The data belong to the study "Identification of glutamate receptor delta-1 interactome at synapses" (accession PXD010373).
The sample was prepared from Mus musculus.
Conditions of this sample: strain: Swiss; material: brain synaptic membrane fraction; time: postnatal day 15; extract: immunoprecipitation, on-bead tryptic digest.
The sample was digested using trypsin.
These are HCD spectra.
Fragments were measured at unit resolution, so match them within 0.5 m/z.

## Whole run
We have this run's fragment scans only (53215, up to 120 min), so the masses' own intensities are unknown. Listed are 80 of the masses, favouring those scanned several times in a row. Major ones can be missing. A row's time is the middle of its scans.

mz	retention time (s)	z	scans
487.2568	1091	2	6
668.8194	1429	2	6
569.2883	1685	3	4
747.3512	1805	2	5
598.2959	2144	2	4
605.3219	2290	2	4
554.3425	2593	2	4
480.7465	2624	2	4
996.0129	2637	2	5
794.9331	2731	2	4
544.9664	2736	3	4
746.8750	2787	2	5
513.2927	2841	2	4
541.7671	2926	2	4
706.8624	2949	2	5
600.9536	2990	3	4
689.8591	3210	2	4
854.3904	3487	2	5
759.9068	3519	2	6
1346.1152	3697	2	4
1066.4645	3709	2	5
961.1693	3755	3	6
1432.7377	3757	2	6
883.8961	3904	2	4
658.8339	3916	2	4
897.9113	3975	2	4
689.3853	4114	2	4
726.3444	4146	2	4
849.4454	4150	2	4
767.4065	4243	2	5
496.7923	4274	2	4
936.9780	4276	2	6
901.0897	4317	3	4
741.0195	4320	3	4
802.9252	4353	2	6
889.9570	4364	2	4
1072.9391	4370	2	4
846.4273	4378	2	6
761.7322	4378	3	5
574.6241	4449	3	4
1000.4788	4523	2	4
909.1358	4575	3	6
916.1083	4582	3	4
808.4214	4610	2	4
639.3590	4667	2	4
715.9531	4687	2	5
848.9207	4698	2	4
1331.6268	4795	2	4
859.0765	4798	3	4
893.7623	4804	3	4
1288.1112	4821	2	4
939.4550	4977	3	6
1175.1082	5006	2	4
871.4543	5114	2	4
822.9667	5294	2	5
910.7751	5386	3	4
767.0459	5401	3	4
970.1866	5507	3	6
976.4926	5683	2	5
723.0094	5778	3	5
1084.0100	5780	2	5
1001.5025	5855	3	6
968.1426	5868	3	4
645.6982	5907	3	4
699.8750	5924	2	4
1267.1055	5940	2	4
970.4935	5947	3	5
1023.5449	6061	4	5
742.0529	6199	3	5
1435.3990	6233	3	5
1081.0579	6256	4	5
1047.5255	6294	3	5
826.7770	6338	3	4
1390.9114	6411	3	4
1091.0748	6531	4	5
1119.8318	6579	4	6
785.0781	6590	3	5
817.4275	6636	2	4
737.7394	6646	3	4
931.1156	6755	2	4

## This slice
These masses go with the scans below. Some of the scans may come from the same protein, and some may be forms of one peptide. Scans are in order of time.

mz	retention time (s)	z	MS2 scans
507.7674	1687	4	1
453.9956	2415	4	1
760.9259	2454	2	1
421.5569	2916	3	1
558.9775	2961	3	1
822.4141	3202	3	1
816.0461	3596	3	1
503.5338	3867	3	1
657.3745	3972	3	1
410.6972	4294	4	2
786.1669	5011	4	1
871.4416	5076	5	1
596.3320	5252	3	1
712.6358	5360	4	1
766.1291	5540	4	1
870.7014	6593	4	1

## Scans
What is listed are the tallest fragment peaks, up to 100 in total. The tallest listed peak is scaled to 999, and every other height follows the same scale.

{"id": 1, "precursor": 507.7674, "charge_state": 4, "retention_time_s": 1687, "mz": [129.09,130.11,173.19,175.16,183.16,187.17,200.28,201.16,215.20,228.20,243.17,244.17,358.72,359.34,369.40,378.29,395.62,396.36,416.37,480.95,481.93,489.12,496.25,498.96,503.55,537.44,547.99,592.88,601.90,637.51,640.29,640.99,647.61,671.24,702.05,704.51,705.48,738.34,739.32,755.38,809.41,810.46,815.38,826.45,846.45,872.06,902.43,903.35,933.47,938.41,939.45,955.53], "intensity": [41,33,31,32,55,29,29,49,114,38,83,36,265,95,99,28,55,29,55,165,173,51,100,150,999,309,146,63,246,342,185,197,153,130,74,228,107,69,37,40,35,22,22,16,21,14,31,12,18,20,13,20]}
Interpreted peaks: 175.16 = y1+ +R; 200.28 = y3++ +SH; 826.45 = y7+; 955.53 = y8+ +E; 187.17 = b2+ +AD; 480.95 = b9++; 537.44 = b10++ +L; 358.72 = b10+++; 601.90 = b11++ +E; 702.05 = b13++ +VT; 809.41 = y7-NH3+; 938.41 = y8-NH3+; 592.88 = b11-H2O++; 503.55 = precursor-H2O++++; 810.46 = y7-NH3+ M+1; 939.45 = y8-NH3+ M+1
Best candidate: ADSTTNKNKLEVTVQSHR
Reliability: confident
Protein: Growth/differentiation factor 2 (Gdf2, Q9WV56)

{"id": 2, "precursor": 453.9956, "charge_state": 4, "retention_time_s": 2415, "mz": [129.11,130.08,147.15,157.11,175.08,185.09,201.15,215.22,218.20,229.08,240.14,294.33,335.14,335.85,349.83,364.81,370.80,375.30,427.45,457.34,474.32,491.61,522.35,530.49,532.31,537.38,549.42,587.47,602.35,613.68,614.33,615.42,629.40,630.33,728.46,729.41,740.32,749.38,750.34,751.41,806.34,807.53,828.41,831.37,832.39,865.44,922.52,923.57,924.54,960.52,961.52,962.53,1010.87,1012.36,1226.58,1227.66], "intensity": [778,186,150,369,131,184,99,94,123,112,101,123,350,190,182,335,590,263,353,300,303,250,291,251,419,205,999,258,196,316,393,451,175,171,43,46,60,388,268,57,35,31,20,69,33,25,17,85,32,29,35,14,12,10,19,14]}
Interpreted peaks: 147.15 = y1+ +K; 218.20 = y2+ +A; 474.32 = y4+ +QK; 587.47 = y5+ +L; 294.33 = y5++; 831.37 = y7+ +DE; 960.52 = y8+ +E; 537.38 = y9++ +L; 532.31 = b4+; 335.14 = b5++ +H; 740.32 = b6+ +A; 370.80 = b6++; 427.45 = b7++ +L; 491.61 = b8++ +E; 549.42 = b9++ +D; 1226.58 = b10+ +E; 613.68 = b10++; 201.15 = y2-NH3+; 457.34 = y4-NH3+; 129.11 = a1+ or y1-H2O+; 832.39 = y7+ M+1; 1227.66 = b10+ M+1
Best candidate: REVFHALEDELQKAK
Reliability: confident
Protein: Dystonin (Dst, Q91ZU6)

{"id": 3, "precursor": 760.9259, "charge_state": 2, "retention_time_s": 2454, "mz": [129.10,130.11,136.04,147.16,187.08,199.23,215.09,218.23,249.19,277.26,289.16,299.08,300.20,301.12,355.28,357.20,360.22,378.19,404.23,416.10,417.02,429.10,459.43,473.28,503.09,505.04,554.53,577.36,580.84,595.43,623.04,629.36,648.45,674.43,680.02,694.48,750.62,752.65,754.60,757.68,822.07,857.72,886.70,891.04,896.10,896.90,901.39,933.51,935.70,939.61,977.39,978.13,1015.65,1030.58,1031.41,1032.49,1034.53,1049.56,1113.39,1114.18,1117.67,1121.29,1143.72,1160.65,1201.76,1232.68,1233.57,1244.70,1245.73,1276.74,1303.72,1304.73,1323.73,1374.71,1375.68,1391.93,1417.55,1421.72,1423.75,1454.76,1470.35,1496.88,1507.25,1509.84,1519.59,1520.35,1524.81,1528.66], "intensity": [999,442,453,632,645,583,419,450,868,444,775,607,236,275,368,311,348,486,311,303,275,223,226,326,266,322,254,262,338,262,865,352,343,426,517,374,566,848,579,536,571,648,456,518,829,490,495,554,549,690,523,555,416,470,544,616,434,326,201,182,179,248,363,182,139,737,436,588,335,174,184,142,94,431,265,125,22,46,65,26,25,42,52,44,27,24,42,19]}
Interpreted peaks: 147.16 = y1+ +K; 218.23 = y2+ +A; 289.16 = y3+ +A; 404.23 = y4+ +D; 886.70 = y8+; 1030.58 = y10+ +SG; 1143.72 = y11+ +I; 1244.70 = y12+ +T; 623.04 = y12++; 277.26 = b2+ +YI; 378.19 = b3+ +T; 503.09 = b9++; 1117.67 = b10+ +I; 1232.68 = b11+ +D; 1303.72 = b12+ +A; 1374.71 = b13+ +A; 129.10 = y1-H2O+; 360.22 = b3-H2O+; 473.28 = b4-H2O+; 249.19 = a2+; 1233.57 = b11+ M+1; 1245.73 = y12+ M+1; 1304.73 = b12+ M+1; 1375.68 = b13+ M+1
Best candidate: YITISGNRVIDAAK
Reliability: confident
Protein: Dystonin (Dst, Q91ZU6)

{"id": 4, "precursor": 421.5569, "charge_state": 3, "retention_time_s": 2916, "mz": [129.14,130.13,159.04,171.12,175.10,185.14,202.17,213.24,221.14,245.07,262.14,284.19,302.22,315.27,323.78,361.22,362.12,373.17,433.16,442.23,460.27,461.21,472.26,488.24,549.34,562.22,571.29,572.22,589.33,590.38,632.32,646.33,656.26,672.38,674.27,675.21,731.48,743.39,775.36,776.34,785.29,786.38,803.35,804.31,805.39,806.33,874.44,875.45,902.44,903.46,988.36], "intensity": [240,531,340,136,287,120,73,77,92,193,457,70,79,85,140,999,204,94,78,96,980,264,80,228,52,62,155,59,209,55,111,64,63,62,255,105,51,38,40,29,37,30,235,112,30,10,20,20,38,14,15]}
Interpreted peaks: 175.10 = y1+ +R; 262.14 = y2+ +S; 361.22 = y3+ +V; 460.27 = y4+ +V; 589.33 = y5+ +E; 775.36 = y6+ +W; 373.17 = b3+ +KLM; 488.24 = b4+ +D; 674.27 = b5+ +W; 803.35 = b6+ +E; 902.44 = b7+ +V; 442.23 = y4-H2O+; 571.29 = y5-H2O+; 656.26 = b5-H2O+; 785.29 = b6-H2O+; 245.07 = y2-NH3+ or b4++; 159.04 = immonium W; 362.12 = y3+ M+1; 461.21 = y4+ M+1; 572.22 = y5-H2O+ M+1; 590.38 = y5+ M+1; 675.21 = b5+ M+1; 804.31 = b6+ M+1; 903.46 = b7+ M+1
Best candidate: KLMDWEVVSR
Reliability: confident
Protein: Tyrosine-protein phosphatase non-receptor type 4 (Ptpn4, Q9WU22)

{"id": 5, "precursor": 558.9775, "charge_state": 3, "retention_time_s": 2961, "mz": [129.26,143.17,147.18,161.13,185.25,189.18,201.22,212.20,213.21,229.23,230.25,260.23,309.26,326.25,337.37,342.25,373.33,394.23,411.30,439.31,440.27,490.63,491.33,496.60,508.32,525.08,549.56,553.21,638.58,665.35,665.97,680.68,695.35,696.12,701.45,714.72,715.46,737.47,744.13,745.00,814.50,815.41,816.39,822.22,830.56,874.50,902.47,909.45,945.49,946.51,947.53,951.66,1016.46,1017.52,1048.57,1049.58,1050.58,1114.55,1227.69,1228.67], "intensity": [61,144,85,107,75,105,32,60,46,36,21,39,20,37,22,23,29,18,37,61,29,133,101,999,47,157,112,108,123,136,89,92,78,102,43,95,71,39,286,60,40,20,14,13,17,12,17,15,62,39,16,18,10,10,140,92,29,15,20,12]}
Interpreted peaks: 147.18 = y1+ +K; 260.23 = y2+ +I; 373.33 = y3+ +L; 814.50 = y7+; 951.66 = y8+ +H; 1048.57 = y9+ +P; 525.08 = y9++; 638.58 = y12++ +GGI; 695.35 = y13++ +N; 744.13 = y14++ +P; 496.60 = y14+++; 189.18 = b2+ +ST; 129.26 = y1-H2O+; 439.31 = b5-H2O+; 161.13 = a2+; 553.21 = precursor-H2O+++; 815.41 = y7+ M+1; 1049.58 = y9+ M+1
Best candidate: STPNGGIPHDNLVLIK
Reliability: confident
Protein: Tyrosine-protein phosphatase non-receptor type 4 (Ptpn4, Q9WU22)

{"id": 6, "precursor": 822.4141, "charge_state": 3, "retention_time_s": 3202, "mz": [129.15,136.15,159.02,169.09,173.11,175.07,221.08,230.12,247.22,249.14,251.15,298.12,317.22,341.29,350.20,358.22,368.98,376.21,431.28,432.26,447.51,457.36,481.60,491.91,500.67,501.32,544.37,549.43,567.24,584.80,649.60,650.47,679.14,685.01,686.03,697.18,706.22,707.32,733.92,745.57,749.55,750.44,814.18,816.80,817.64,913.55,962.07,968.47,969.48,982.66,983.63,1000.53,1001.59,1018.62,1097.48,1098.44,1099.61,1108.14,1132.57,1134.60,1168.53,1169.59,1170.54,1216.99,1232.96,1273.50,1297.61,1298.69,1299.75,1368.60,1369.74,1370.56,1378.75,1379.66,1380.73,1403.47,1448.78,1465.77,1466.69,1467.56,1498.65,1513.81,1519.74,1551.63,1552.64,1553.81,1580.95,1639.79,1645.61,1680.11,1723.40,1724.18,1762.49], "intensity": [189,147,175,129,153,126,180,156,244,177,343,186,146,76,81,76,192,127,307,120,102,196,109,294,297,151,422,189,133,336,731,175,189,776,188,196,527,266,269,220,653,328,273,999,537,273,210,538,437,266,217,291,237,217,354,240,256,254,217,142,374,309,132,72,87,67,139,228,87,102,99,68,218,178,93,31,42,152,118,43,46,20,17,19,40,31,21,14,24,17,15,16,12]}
Interpreted peaks: 175.07 = y1+ +R; 317.22 = y3+ +AA; 159.02 = y3++; 431.28 = y4+ +N; 544.37 = y5+ +L; 707.32 = y6+ +Y; 968.47 = y8+ +FN; 1097.48 = y9+ +E; 1168.53 = y10+ +A; 1465.77 = y13+ +PAE; 1552.64 = y14+ +S; 1108.14 = y20++; 251.15 = b2+ +LH; 913.55 = b8+; 457.36 = b8++; 1000.53 = b9+ +S; 500.67 = b9++; 584.80 = b11++ +PA; 749.55 = b14++ +EAE; 679.14 = b18+++; 1448.78 = y13-NH3+; 549.43 = b10++ or y9++; 649.60 = b12++ or y11++; 685.01 = b13++ or y12++; 1297.61 = y11+ or b12+; 1368.60 = y12+ or b13+; 136.15 = immonium Y; 432.26 = y4+ M+1; 1001.59 = b9+ M+1; 1098.44 = y9+ M+1; 1169.59 = y10+ M+1; 1466.69 = y13+ M+1; 1553.81 = y14+ M+1
Best candidate: LHQQHVGLSPAEAEFNYLNAAR
Reliability: confident
Protein: Tyrosine-protein phosphatase non-receptor type 4 (Ptpn4, Q9WU22)

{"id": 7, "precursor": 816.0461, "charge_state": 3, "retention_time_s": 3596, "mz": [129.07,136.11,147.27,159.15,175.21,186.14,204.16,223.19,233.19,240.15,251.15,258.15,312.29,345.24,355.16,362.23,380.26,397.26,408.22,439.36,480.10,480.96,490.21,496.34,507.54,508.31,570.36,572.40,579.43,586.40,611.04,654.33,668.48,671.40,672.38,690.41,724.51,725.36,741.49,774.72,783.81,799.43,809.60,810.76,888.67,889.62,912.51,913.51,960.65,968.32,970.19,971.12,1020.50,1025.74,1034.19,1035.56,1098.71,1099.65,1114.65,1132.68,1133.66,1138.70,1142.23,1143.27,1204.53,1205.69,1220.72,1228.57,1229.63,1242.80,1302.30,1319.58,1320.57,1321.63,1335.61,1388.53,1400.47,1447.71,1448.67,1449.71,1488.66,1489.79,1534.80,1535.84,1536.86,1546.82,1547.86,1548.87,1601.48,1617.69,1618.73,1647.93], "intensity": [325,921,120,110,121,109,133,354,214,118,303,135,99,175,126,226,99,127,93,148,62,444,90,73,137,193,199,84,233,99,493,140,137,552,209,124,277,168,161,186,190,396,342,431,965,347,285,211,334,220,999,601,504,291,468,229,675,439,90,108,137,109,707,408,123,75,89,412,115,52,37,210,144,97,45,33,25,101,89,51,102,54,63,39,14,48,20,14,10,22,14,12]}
Interpreted peaks: 175.21 = y1+ +R; 439.36 = y3+ +TY; 570.36 = y4+ +M; 671.40 = y5+ +T; 799.43 = y6+ +Q; 912.51 = y7+ +L; 1204.53 = y9+ +YE; 1319.58 = y10+ +D; 1447.71 = y11+ +K; 724.51 = y11++; 1546.82 = y12+ +V; 1617.69 = y13+ +A; 809.60 = y13++; 970.19 = y16++ +YSA; 1034.19 = y17++ +Q; 1098.71 = y18++ +E; 1142.23 = y19++ +S; 251.15 = b2+ +YS; 380.26 = b3+ +E; 508.31 = b4+ +Q; 1242.80 = b11+; 1534.80 = b13+ +YE; 1647.93 = b14+ +L; 233.19 = b2-H2O+; 362.23 = b3-H2O+; 490.21 = b4-H2O+; 223.19 = a2+; 654.33 = b5-NH3+ or y5-NH3+; 888.67 = y15++ or b15++; 136.11 = immonium Y; 672.38 = y5+ M+1; 913.51 = y7+ M+1; 1205.69 = y9+ M+1; 1320.57 = y10+ M+1; 1448.67 = y11+ M+1; 1535.84 = b13+ M+1; 1547.86 = y12+ M+1; 1618.73 = y13+ M+1
Best candidate: YSEQYSAAVKDYELQTMTYR
Reliability: confident
Protein: Dystonin (Dst, Q91ZU6)

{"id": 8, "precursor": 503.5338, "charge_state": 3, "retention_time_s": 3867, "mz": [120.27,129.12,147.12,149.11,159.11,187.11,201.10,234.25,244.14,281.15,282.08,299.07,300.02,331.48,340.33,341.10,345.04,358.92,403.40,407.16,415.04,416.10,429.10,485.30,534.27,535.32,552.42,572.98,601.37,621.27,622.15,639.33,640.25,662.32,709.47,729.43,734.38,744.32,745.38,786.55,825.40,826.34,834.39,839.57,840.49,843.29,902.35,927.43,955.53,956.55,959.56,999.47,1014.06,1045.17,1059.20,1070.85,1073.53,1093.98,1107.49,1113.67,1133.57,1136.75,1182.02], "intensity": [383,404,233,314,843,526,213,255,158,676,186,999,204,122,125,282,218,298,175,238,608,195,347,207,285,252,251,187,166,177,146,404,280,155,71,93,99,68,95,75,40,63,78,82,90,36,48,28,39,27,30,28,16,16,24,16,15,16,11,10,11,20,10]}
Interpreted peaks: none
Best candidate: not identified

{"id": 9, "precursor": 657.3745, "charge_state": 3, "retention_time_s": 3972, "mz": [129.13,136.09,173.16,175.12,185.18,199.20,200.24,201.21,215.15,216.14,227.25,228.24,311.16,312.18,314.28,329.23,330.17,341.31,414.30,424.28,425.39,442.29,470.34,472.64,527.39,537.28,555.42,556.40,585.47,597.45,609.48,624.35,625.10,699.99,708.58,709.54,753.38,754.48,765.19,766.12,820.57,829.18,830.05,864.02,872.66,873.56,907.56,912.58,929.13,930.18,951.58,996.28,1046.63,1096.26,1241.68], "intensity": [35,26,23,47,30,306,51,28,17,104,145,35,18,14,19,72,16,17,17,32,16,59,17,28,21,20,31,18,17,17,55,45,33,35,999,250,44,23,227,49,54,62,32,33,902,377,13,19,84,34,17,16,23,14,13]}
Interpreted peaks: 175.12 = y1+ +R; 708.58 = y12++; 765.19 = y13++ +L; 829.18 = y14++ +Q; 872.66 = y15++ +S; 929.13 = y16++ +I; 227.25 = b2+ +II; 442.29 = b4+ +SQ; 555.42 = b5+ +L; 424.28 = b4-H2O+; 199.20 = a2+; 136.09 = immonium Y
Best candidate: IISQLPAPALEYETLRR
Reliability: confident
Protein: Dystonin (Dst, Q91ZU6)

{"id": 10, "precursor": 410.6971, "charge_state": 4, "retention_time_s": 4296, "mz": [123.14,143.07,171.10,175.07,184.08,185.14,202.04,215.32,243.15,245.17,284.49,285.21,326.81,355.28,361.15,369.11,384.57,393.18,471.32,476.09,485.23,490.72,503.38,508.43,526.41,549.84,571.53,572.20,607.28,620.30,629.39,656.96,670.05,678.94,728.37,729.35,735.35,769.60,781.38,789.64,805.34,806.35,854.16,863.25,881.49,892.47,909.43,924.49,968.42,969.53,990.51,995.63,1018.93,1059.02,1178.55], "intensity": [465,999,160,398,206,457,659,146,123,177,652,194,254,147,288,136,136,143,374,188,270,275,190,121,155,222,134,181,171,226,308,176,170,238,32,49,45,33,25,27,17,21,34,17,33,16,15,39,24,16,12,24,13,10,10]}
Interpreted peaks: 284.49 = y2+ +HK; 393.18 = y7++; 735.35 = y13++; 490.72 = y13+++; 171.10 = b2+ +LG; 215.32 = b4++ +EE; 728.37 = b7+ +NQG; 678.94 = b13++; 670.05 = b13-H2O++; 143.07 = a2+; 485.23 = y9++ or b9++
Best candidate: LGEENQGQLGNESHK
Reliability: fairly confident
Protein: RIKEN cDNA 4930407I10 gene (4930407I10Rik, D3Z5T8)

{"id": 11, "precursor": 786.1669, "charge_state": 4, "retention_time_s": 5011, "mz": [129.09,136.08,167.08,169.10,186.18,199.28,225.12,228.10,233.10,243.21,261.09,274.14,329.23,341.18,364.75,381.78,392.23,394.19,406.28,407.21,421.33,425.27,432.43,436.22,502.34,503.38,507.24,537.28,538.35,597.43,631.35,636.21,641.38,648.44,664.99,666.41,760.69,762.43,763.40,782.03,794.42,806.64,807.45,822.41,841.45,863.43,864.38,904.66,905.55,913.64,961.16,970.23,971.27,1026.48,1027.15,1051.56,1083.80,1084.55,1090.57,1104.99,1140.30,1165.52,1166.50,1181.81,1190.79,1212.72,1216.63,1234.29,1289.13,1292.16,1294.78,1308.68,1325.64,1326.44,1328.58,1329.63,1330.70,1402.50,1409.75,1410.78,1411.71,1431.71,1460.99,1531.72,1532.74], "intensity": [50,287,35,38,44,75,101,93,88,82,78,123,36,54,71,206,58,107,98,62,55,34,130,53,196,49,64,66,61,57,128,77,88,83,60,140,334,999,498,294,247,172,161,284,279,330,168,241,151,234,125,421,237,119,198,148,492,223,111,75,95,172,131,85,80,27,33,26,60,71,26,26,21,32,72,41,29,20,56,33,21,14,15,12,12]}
Interpreted peaks: 274.14 = y2+ +VR; 502.34 = y4+ +PM; 762.43 = y6+ +PY; 381.78 = y6++; 863.43 = y7+ +T; 432.43 = y7++; 1090.57 = y9+ +NL; 631.35 = b5+; 364.75 = b6++ +P; 841.45 = b7+ +L; 421.33 = b7++; 1051.56 = b9+ +PL; 913.64 = b16++; 970.23 = b17++ +L; 1026.48 = b18++ +L; 1083.80 = b19++ +N; 1140.30 = b20++ +L; 760.69 = b20+++; 1190.79 = b21++ +T; 904.66 = b16-H2O++; 961.16 = b17-H2O++; 1181.81 = b21-H2O++; 794.42 = y14-H2O++ or b21+++; 782.03 = precursor-H2O++++; 136.08 = immonium Y; 503.38 = y4+ M+1; 763.40 = y6+ M+1; 864.38 = y7+ M+1
Best candidate: LRETMPLPLKNQDDSSLLNLTPYPMVR
Reliability: confident
Protein: Regulator of G-protein signaling 7-binding protein (Rgs7bp, Q8BQP9)

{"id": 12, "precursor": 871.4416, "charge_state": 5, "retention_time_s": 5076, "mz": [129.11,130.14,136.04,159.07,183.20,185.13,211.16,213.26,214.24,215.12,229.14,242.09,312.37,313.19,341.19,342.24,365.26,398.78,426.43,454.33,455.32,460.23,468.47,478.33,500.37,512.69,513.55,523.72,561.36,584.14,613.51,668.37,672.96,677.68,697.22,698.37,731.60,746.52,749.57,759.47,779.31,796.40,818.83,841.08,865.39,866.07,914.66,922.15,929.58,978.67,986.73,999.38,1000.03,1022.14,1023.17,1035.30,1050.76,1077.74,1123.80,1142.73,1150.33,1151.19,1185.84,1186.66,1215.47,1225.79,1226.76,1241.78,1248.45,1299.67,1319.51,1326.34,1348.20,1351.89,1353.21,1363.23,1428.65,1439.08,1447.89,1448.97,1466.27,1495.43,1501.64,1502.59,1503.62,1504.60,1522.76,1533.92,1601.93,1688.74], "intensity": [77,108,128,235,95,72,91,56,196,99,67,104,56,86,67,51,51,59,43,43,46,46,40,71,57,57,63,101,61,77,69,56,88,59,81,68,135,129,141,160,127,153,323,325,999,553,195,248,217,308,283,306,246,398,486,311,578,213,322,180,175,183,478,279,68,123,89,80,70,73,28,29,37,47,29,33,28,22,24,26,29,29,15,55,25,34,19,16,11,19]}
Interpreted peaks: 746.52 = y6+; 1299.67 = y11+; 922.15 = y16++; 986.73 = y17++ +E; 1022.14 = y18++ +A; 1142.73 = y20++ +LQ; 136.04 = b2++ +RL; 341.19 = b3+ +A; 697.22 = b6+ +QDL; 796.40 = b7+ +V; 398.78 = b7++; 978.67 = b19++; 1035.30 = b20++ +L; 130.14 = y1-NH3+; 1077.74 = b10-H2O+; 242.09 = a2+; 313.19 = a3+; 779.31 = y13++ or b7-NH3+
Best candidate: RLAQDLVVEAADSKGTSDVLLQAETLAEEHSELSQQVDEK via the M+1 peak
Reliability: fairly confident
Protein: Dystonin (Dst, Q91ZU6)

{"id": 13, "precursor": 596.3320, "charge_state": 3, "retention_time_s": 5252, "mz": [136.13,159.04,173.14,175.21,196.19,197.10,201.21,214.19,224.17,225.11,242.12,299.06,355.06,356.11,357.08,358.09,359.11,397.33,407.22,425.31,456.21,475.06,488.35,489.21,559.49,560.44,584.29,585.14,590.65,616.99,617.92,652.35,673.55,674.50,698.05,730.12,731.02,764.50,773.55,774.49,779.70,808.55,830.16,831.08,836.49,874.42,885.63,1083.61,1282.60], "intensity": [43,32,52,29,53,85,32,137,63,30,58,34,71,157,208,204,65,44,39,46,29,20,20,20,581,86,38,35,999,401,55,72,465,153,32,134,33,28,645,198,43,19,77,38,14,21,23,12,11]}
Interpreted peaks: 175.21 = y1+ +R; 488.35 = y4+ +LLS; 874.42 = y7+ +WEA; 616.99 = y10++ +DSR; 673.55 = y11++ +L; 730.12 = y12++ +L; 773.55 = y13++ +S; 830.16 = y14++ +L; 242.12 = b2+ +QL; 357.08 = y3-H2O+; 764.50 = y13-H2O++; 224.17 = b2-H2O+; 425.31 = b4-NH3+; 652.35 = b6-H2O+; 698.05 = b12-H2O++; 214.19 = a2+; 559.49 = y5+ or y9++; 590.65 = precursor-H2O+++; 159.04 = immonium W
Best candidate: QLSLLDSRWEALLSR
Reliability: confident
Protein: Dystonin (Dst, Q91ZU6)

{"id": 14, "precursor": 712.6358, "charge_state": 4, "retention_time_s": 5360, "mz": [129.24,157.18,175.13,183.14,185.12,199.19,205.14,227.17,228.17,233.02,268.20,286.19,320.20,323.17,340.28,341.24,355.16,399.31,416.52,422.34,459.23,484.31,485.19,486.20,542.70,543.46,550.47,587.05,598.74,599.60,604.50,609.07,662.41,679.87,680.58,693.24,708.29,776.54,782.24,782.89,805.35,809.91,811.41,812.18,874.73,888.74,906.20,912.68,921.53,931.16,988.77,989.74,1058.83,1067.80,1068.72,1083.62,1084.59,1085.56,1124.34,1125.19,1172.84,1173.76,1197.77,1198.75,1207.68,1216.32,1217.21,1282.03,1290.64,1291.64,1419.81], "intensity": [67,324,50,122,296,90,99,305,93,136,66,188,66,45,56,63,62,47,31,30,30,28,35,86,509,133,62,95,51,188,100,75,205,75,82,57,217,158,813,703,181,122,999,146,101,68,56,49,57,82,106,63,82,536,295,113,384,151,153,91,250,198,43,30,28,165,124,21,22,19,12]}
Interpreted peaks: 422.34 = y3+ +QFK; 550.47 = y4+ +K; 921.53 = y7+ +EEL; 1290.64 = y10+ +QQI; 809.91 = y13++ +TVK; 874.73 = y14++ +E; 931.16 = y15++ +L; 988.77 = y16++ +D; 693.24 = y17+++ +T; 1067.80 = y18++ +G; 1124.34 = y19++ +I; 1172.84 = y20++ +P; 782.24 = y20+++; 1216.32 = y21++ +S; 811.41 = y21+++; 1282.03 = y22++ +M; 888.74 = y23+++ +T; 185.12 = b2+ +LA; 286.19 = b3+ +T; 129.24 = y1-H2O+; 268.20 = b3-H2O+; 399.31 = b4-H2O+; 486.20 = b5-H2O+; 157.18 = a2+; 708.29 = precursor-H2O++++; 1291.64 = y10+ M+1
Best candidate: LATMSPIGTDLETVKQQIEELKQFK
Reliability: confident
Protein: Dystonin (Dst, Q91ZU6)

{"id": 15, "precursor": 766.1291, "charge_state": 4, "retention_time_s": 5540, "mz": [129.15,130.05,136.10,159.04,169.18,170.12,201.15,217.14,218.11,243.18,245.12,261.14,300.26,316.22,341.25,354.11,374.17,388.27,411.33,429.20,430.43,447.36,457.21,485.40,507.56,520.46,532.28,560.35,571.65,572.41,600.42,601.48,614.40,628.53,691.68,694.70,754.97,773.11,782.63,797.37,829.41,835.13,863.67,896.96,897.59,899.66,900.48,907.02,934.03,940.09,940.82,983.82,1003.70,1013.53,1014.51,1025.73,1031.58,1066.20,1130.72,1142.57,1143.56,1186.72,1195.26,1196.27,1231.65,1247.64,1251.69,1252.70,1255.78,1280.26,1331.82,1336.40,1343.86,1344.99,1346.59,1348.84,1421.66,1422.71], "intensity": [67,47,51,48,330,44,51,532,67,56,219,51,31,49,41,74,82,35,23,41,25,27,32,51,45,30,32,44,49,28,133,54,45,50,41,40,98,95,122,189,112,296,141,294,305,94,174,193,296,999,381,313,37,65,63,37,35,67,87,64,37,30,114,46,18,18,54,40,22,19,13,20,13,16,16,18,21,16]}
Interpreted peaks: 388.27 = y3+ +KIK; 600.42 = y5+ +PD; 829.41 = y7+ +ND; 900.48 = y8+ +A; 1013.53 = y9+ +I; 1142.57 = y10+ +E; 1255.78 = y11+ +L; 628.53 = y11++; 1066.20 = y19++; 1130.72 = y20++ +E; 1195.26 = y21++ +E; 797.37 = y21+++; 1251.69 = y22++ +L; 835.13 = y22+++; 896.96 = y23+++ +W; 940.09 = y24+++ +E; 983.82 = y25+++ +M; 245.12 = b2+ +LM; 374.17 = b3+ +E; 560.35 = b4+ +W; 129.15 = y1-H2O+; 243.18 = y2-NH3+; 217.14 = a2+; 532.28 = a4+; 159.04 = immonium W; 601.48 = y5+ M+1; 1143.56 = y10+ M+1
Best candidate: LMEWLEESEKSLDSELEIANDPDKIK
Reliability: confident
Protein: Dystonin (Dst, Q91ZU6)

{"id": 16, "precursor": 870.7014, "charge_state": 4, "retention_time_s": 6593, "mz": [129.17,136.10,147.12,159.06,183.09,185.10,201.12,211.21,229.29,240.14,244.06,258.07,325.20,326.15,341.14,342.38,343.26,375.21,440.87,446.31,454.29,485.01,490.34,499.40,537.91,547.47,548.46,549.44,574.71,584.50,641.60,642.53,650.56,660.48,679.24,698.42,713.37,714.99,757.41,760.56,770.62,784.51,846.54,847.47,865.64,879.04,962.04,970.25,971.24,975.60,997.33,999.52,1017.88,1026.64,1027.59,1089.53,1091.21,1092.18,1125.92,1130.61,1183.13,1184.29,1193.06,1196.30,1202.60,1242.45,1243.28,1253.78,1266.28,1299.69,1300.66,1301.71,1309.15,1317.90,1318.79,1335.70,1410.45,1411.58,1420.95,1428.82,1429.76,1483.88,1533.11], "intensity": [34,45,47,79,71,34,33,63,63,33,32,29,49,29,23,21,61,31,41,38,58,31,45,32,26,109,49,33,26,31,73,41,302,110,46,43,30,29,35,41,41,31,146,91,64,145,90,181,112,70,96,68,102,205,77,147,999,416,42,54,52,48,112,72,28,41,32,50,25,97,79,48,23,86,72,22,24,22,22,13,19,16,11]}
Interpreted peaks: 147.12 = y1+ +K; 375.21 = y3+ +VE; 446.31 = y4+ +A; 547.47 = y5+ +T; 660.48 = y6+ +L; 846.54 = y7+ +W; 975.60 = y8+ +E; 1089.53 = y9+ +N; 1202.60 = y10+ +L; 1299.69 = y11+ +P; 650.56 = y11++; 1428.82 = y12+ +E; 1193.06 = y20++; 1242.45 = y21++ +V; 698.42 = b6+; 997.33 = b9+ +ISV; 499.40 = b9++; 584.50 = b11++ +VA; 970.25 = b17++; 1026.64 = b18++ +L; 1091.21 = b19++ +E; 1196.30 = b21++ +PL; 1317.90 = b23++ +NE; 879.04 = b23+++; 129.17 = y1-H2O+; 1017.88 = b18-H2O++; 159.06 = immonium W; 548.46 = y5+ M+1; 847.47 = y7+ M+1; 1300.66 = y11+ M+1
Best candidate: NRQLEGISVVAQEFHETLEPLNEWLTAVEK
Reliability: confident
Protein: Dystonin (Dst, Q91ZU6)

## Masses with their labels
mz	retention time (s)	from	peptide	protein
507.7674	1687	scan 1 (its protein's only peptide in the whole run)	ADSTTNKNKLEVTVQSHR	Gdf2 (rests on one peptide)
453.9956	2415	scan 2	REVFHALEDELQKAK	Dst
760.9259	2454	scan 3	YITISGNRVIDAAK	Dst
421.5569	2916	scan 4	KLMDWEVVSR	Ptpn4
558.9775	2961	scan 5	STPNGGIPHDNLVLIK	Ptpn4
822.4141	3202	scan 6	LHQQHVGLSPAEAEFNYLNAAR	Ptpn4
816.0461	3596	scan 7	YSEQYSAAVKDYELQTMTYR	Dst
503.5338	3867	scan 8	unlabelled	-
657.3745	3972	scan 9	IISQLPAPALEYETLRR	Dst
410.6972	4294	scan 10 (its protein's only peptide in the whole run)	LGEENQGQLGNESHK	RIKEN cDNA 4930407I10 gene (D3Z5T8) (rests on one peptide)
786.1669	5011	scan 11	LRETMPLPLKNQDDSSLLNLTPYPMVR	Rgs7bp
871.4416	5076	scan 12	RLAQDLVVEAADSKGTSDVLLQAETLAEEHSELSQQVDEK via the M+1 peak	Dst
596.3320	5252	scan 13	QLSLLDSRWEALLSR	Dst
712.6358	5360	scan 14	LATMSPIGTDLETVKQQIEELKQFK	Dst
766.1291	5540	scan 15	LMEWLEESEKSLDSELEIANDPDKIK	Dst
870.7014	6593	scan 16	NRQLEGISVVAQEFHETLEPLNEWLTAVEK	Dst

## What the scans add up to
- Scans 2, 3, 7, 9, 12, 13, 14, 15 and 16: 9 peptides of Dystonin (Dst, Q91ZU6). These scans cover residues 1225-1239, 1353-1372, 3908-3921, 5054-5093, 5405-5419, 5424-5453, 5781-5797, 6112-6136 and 6538-6563 of its 7393 residues.
- Scans 4, 5 and 6: 3 peptides of Tyrosine-protein phosphatase non-receptor type 4 (Ptpn4, Q9WU22). These scans cover residues 191-212, 366-375 and 504-519 of its 926 residues.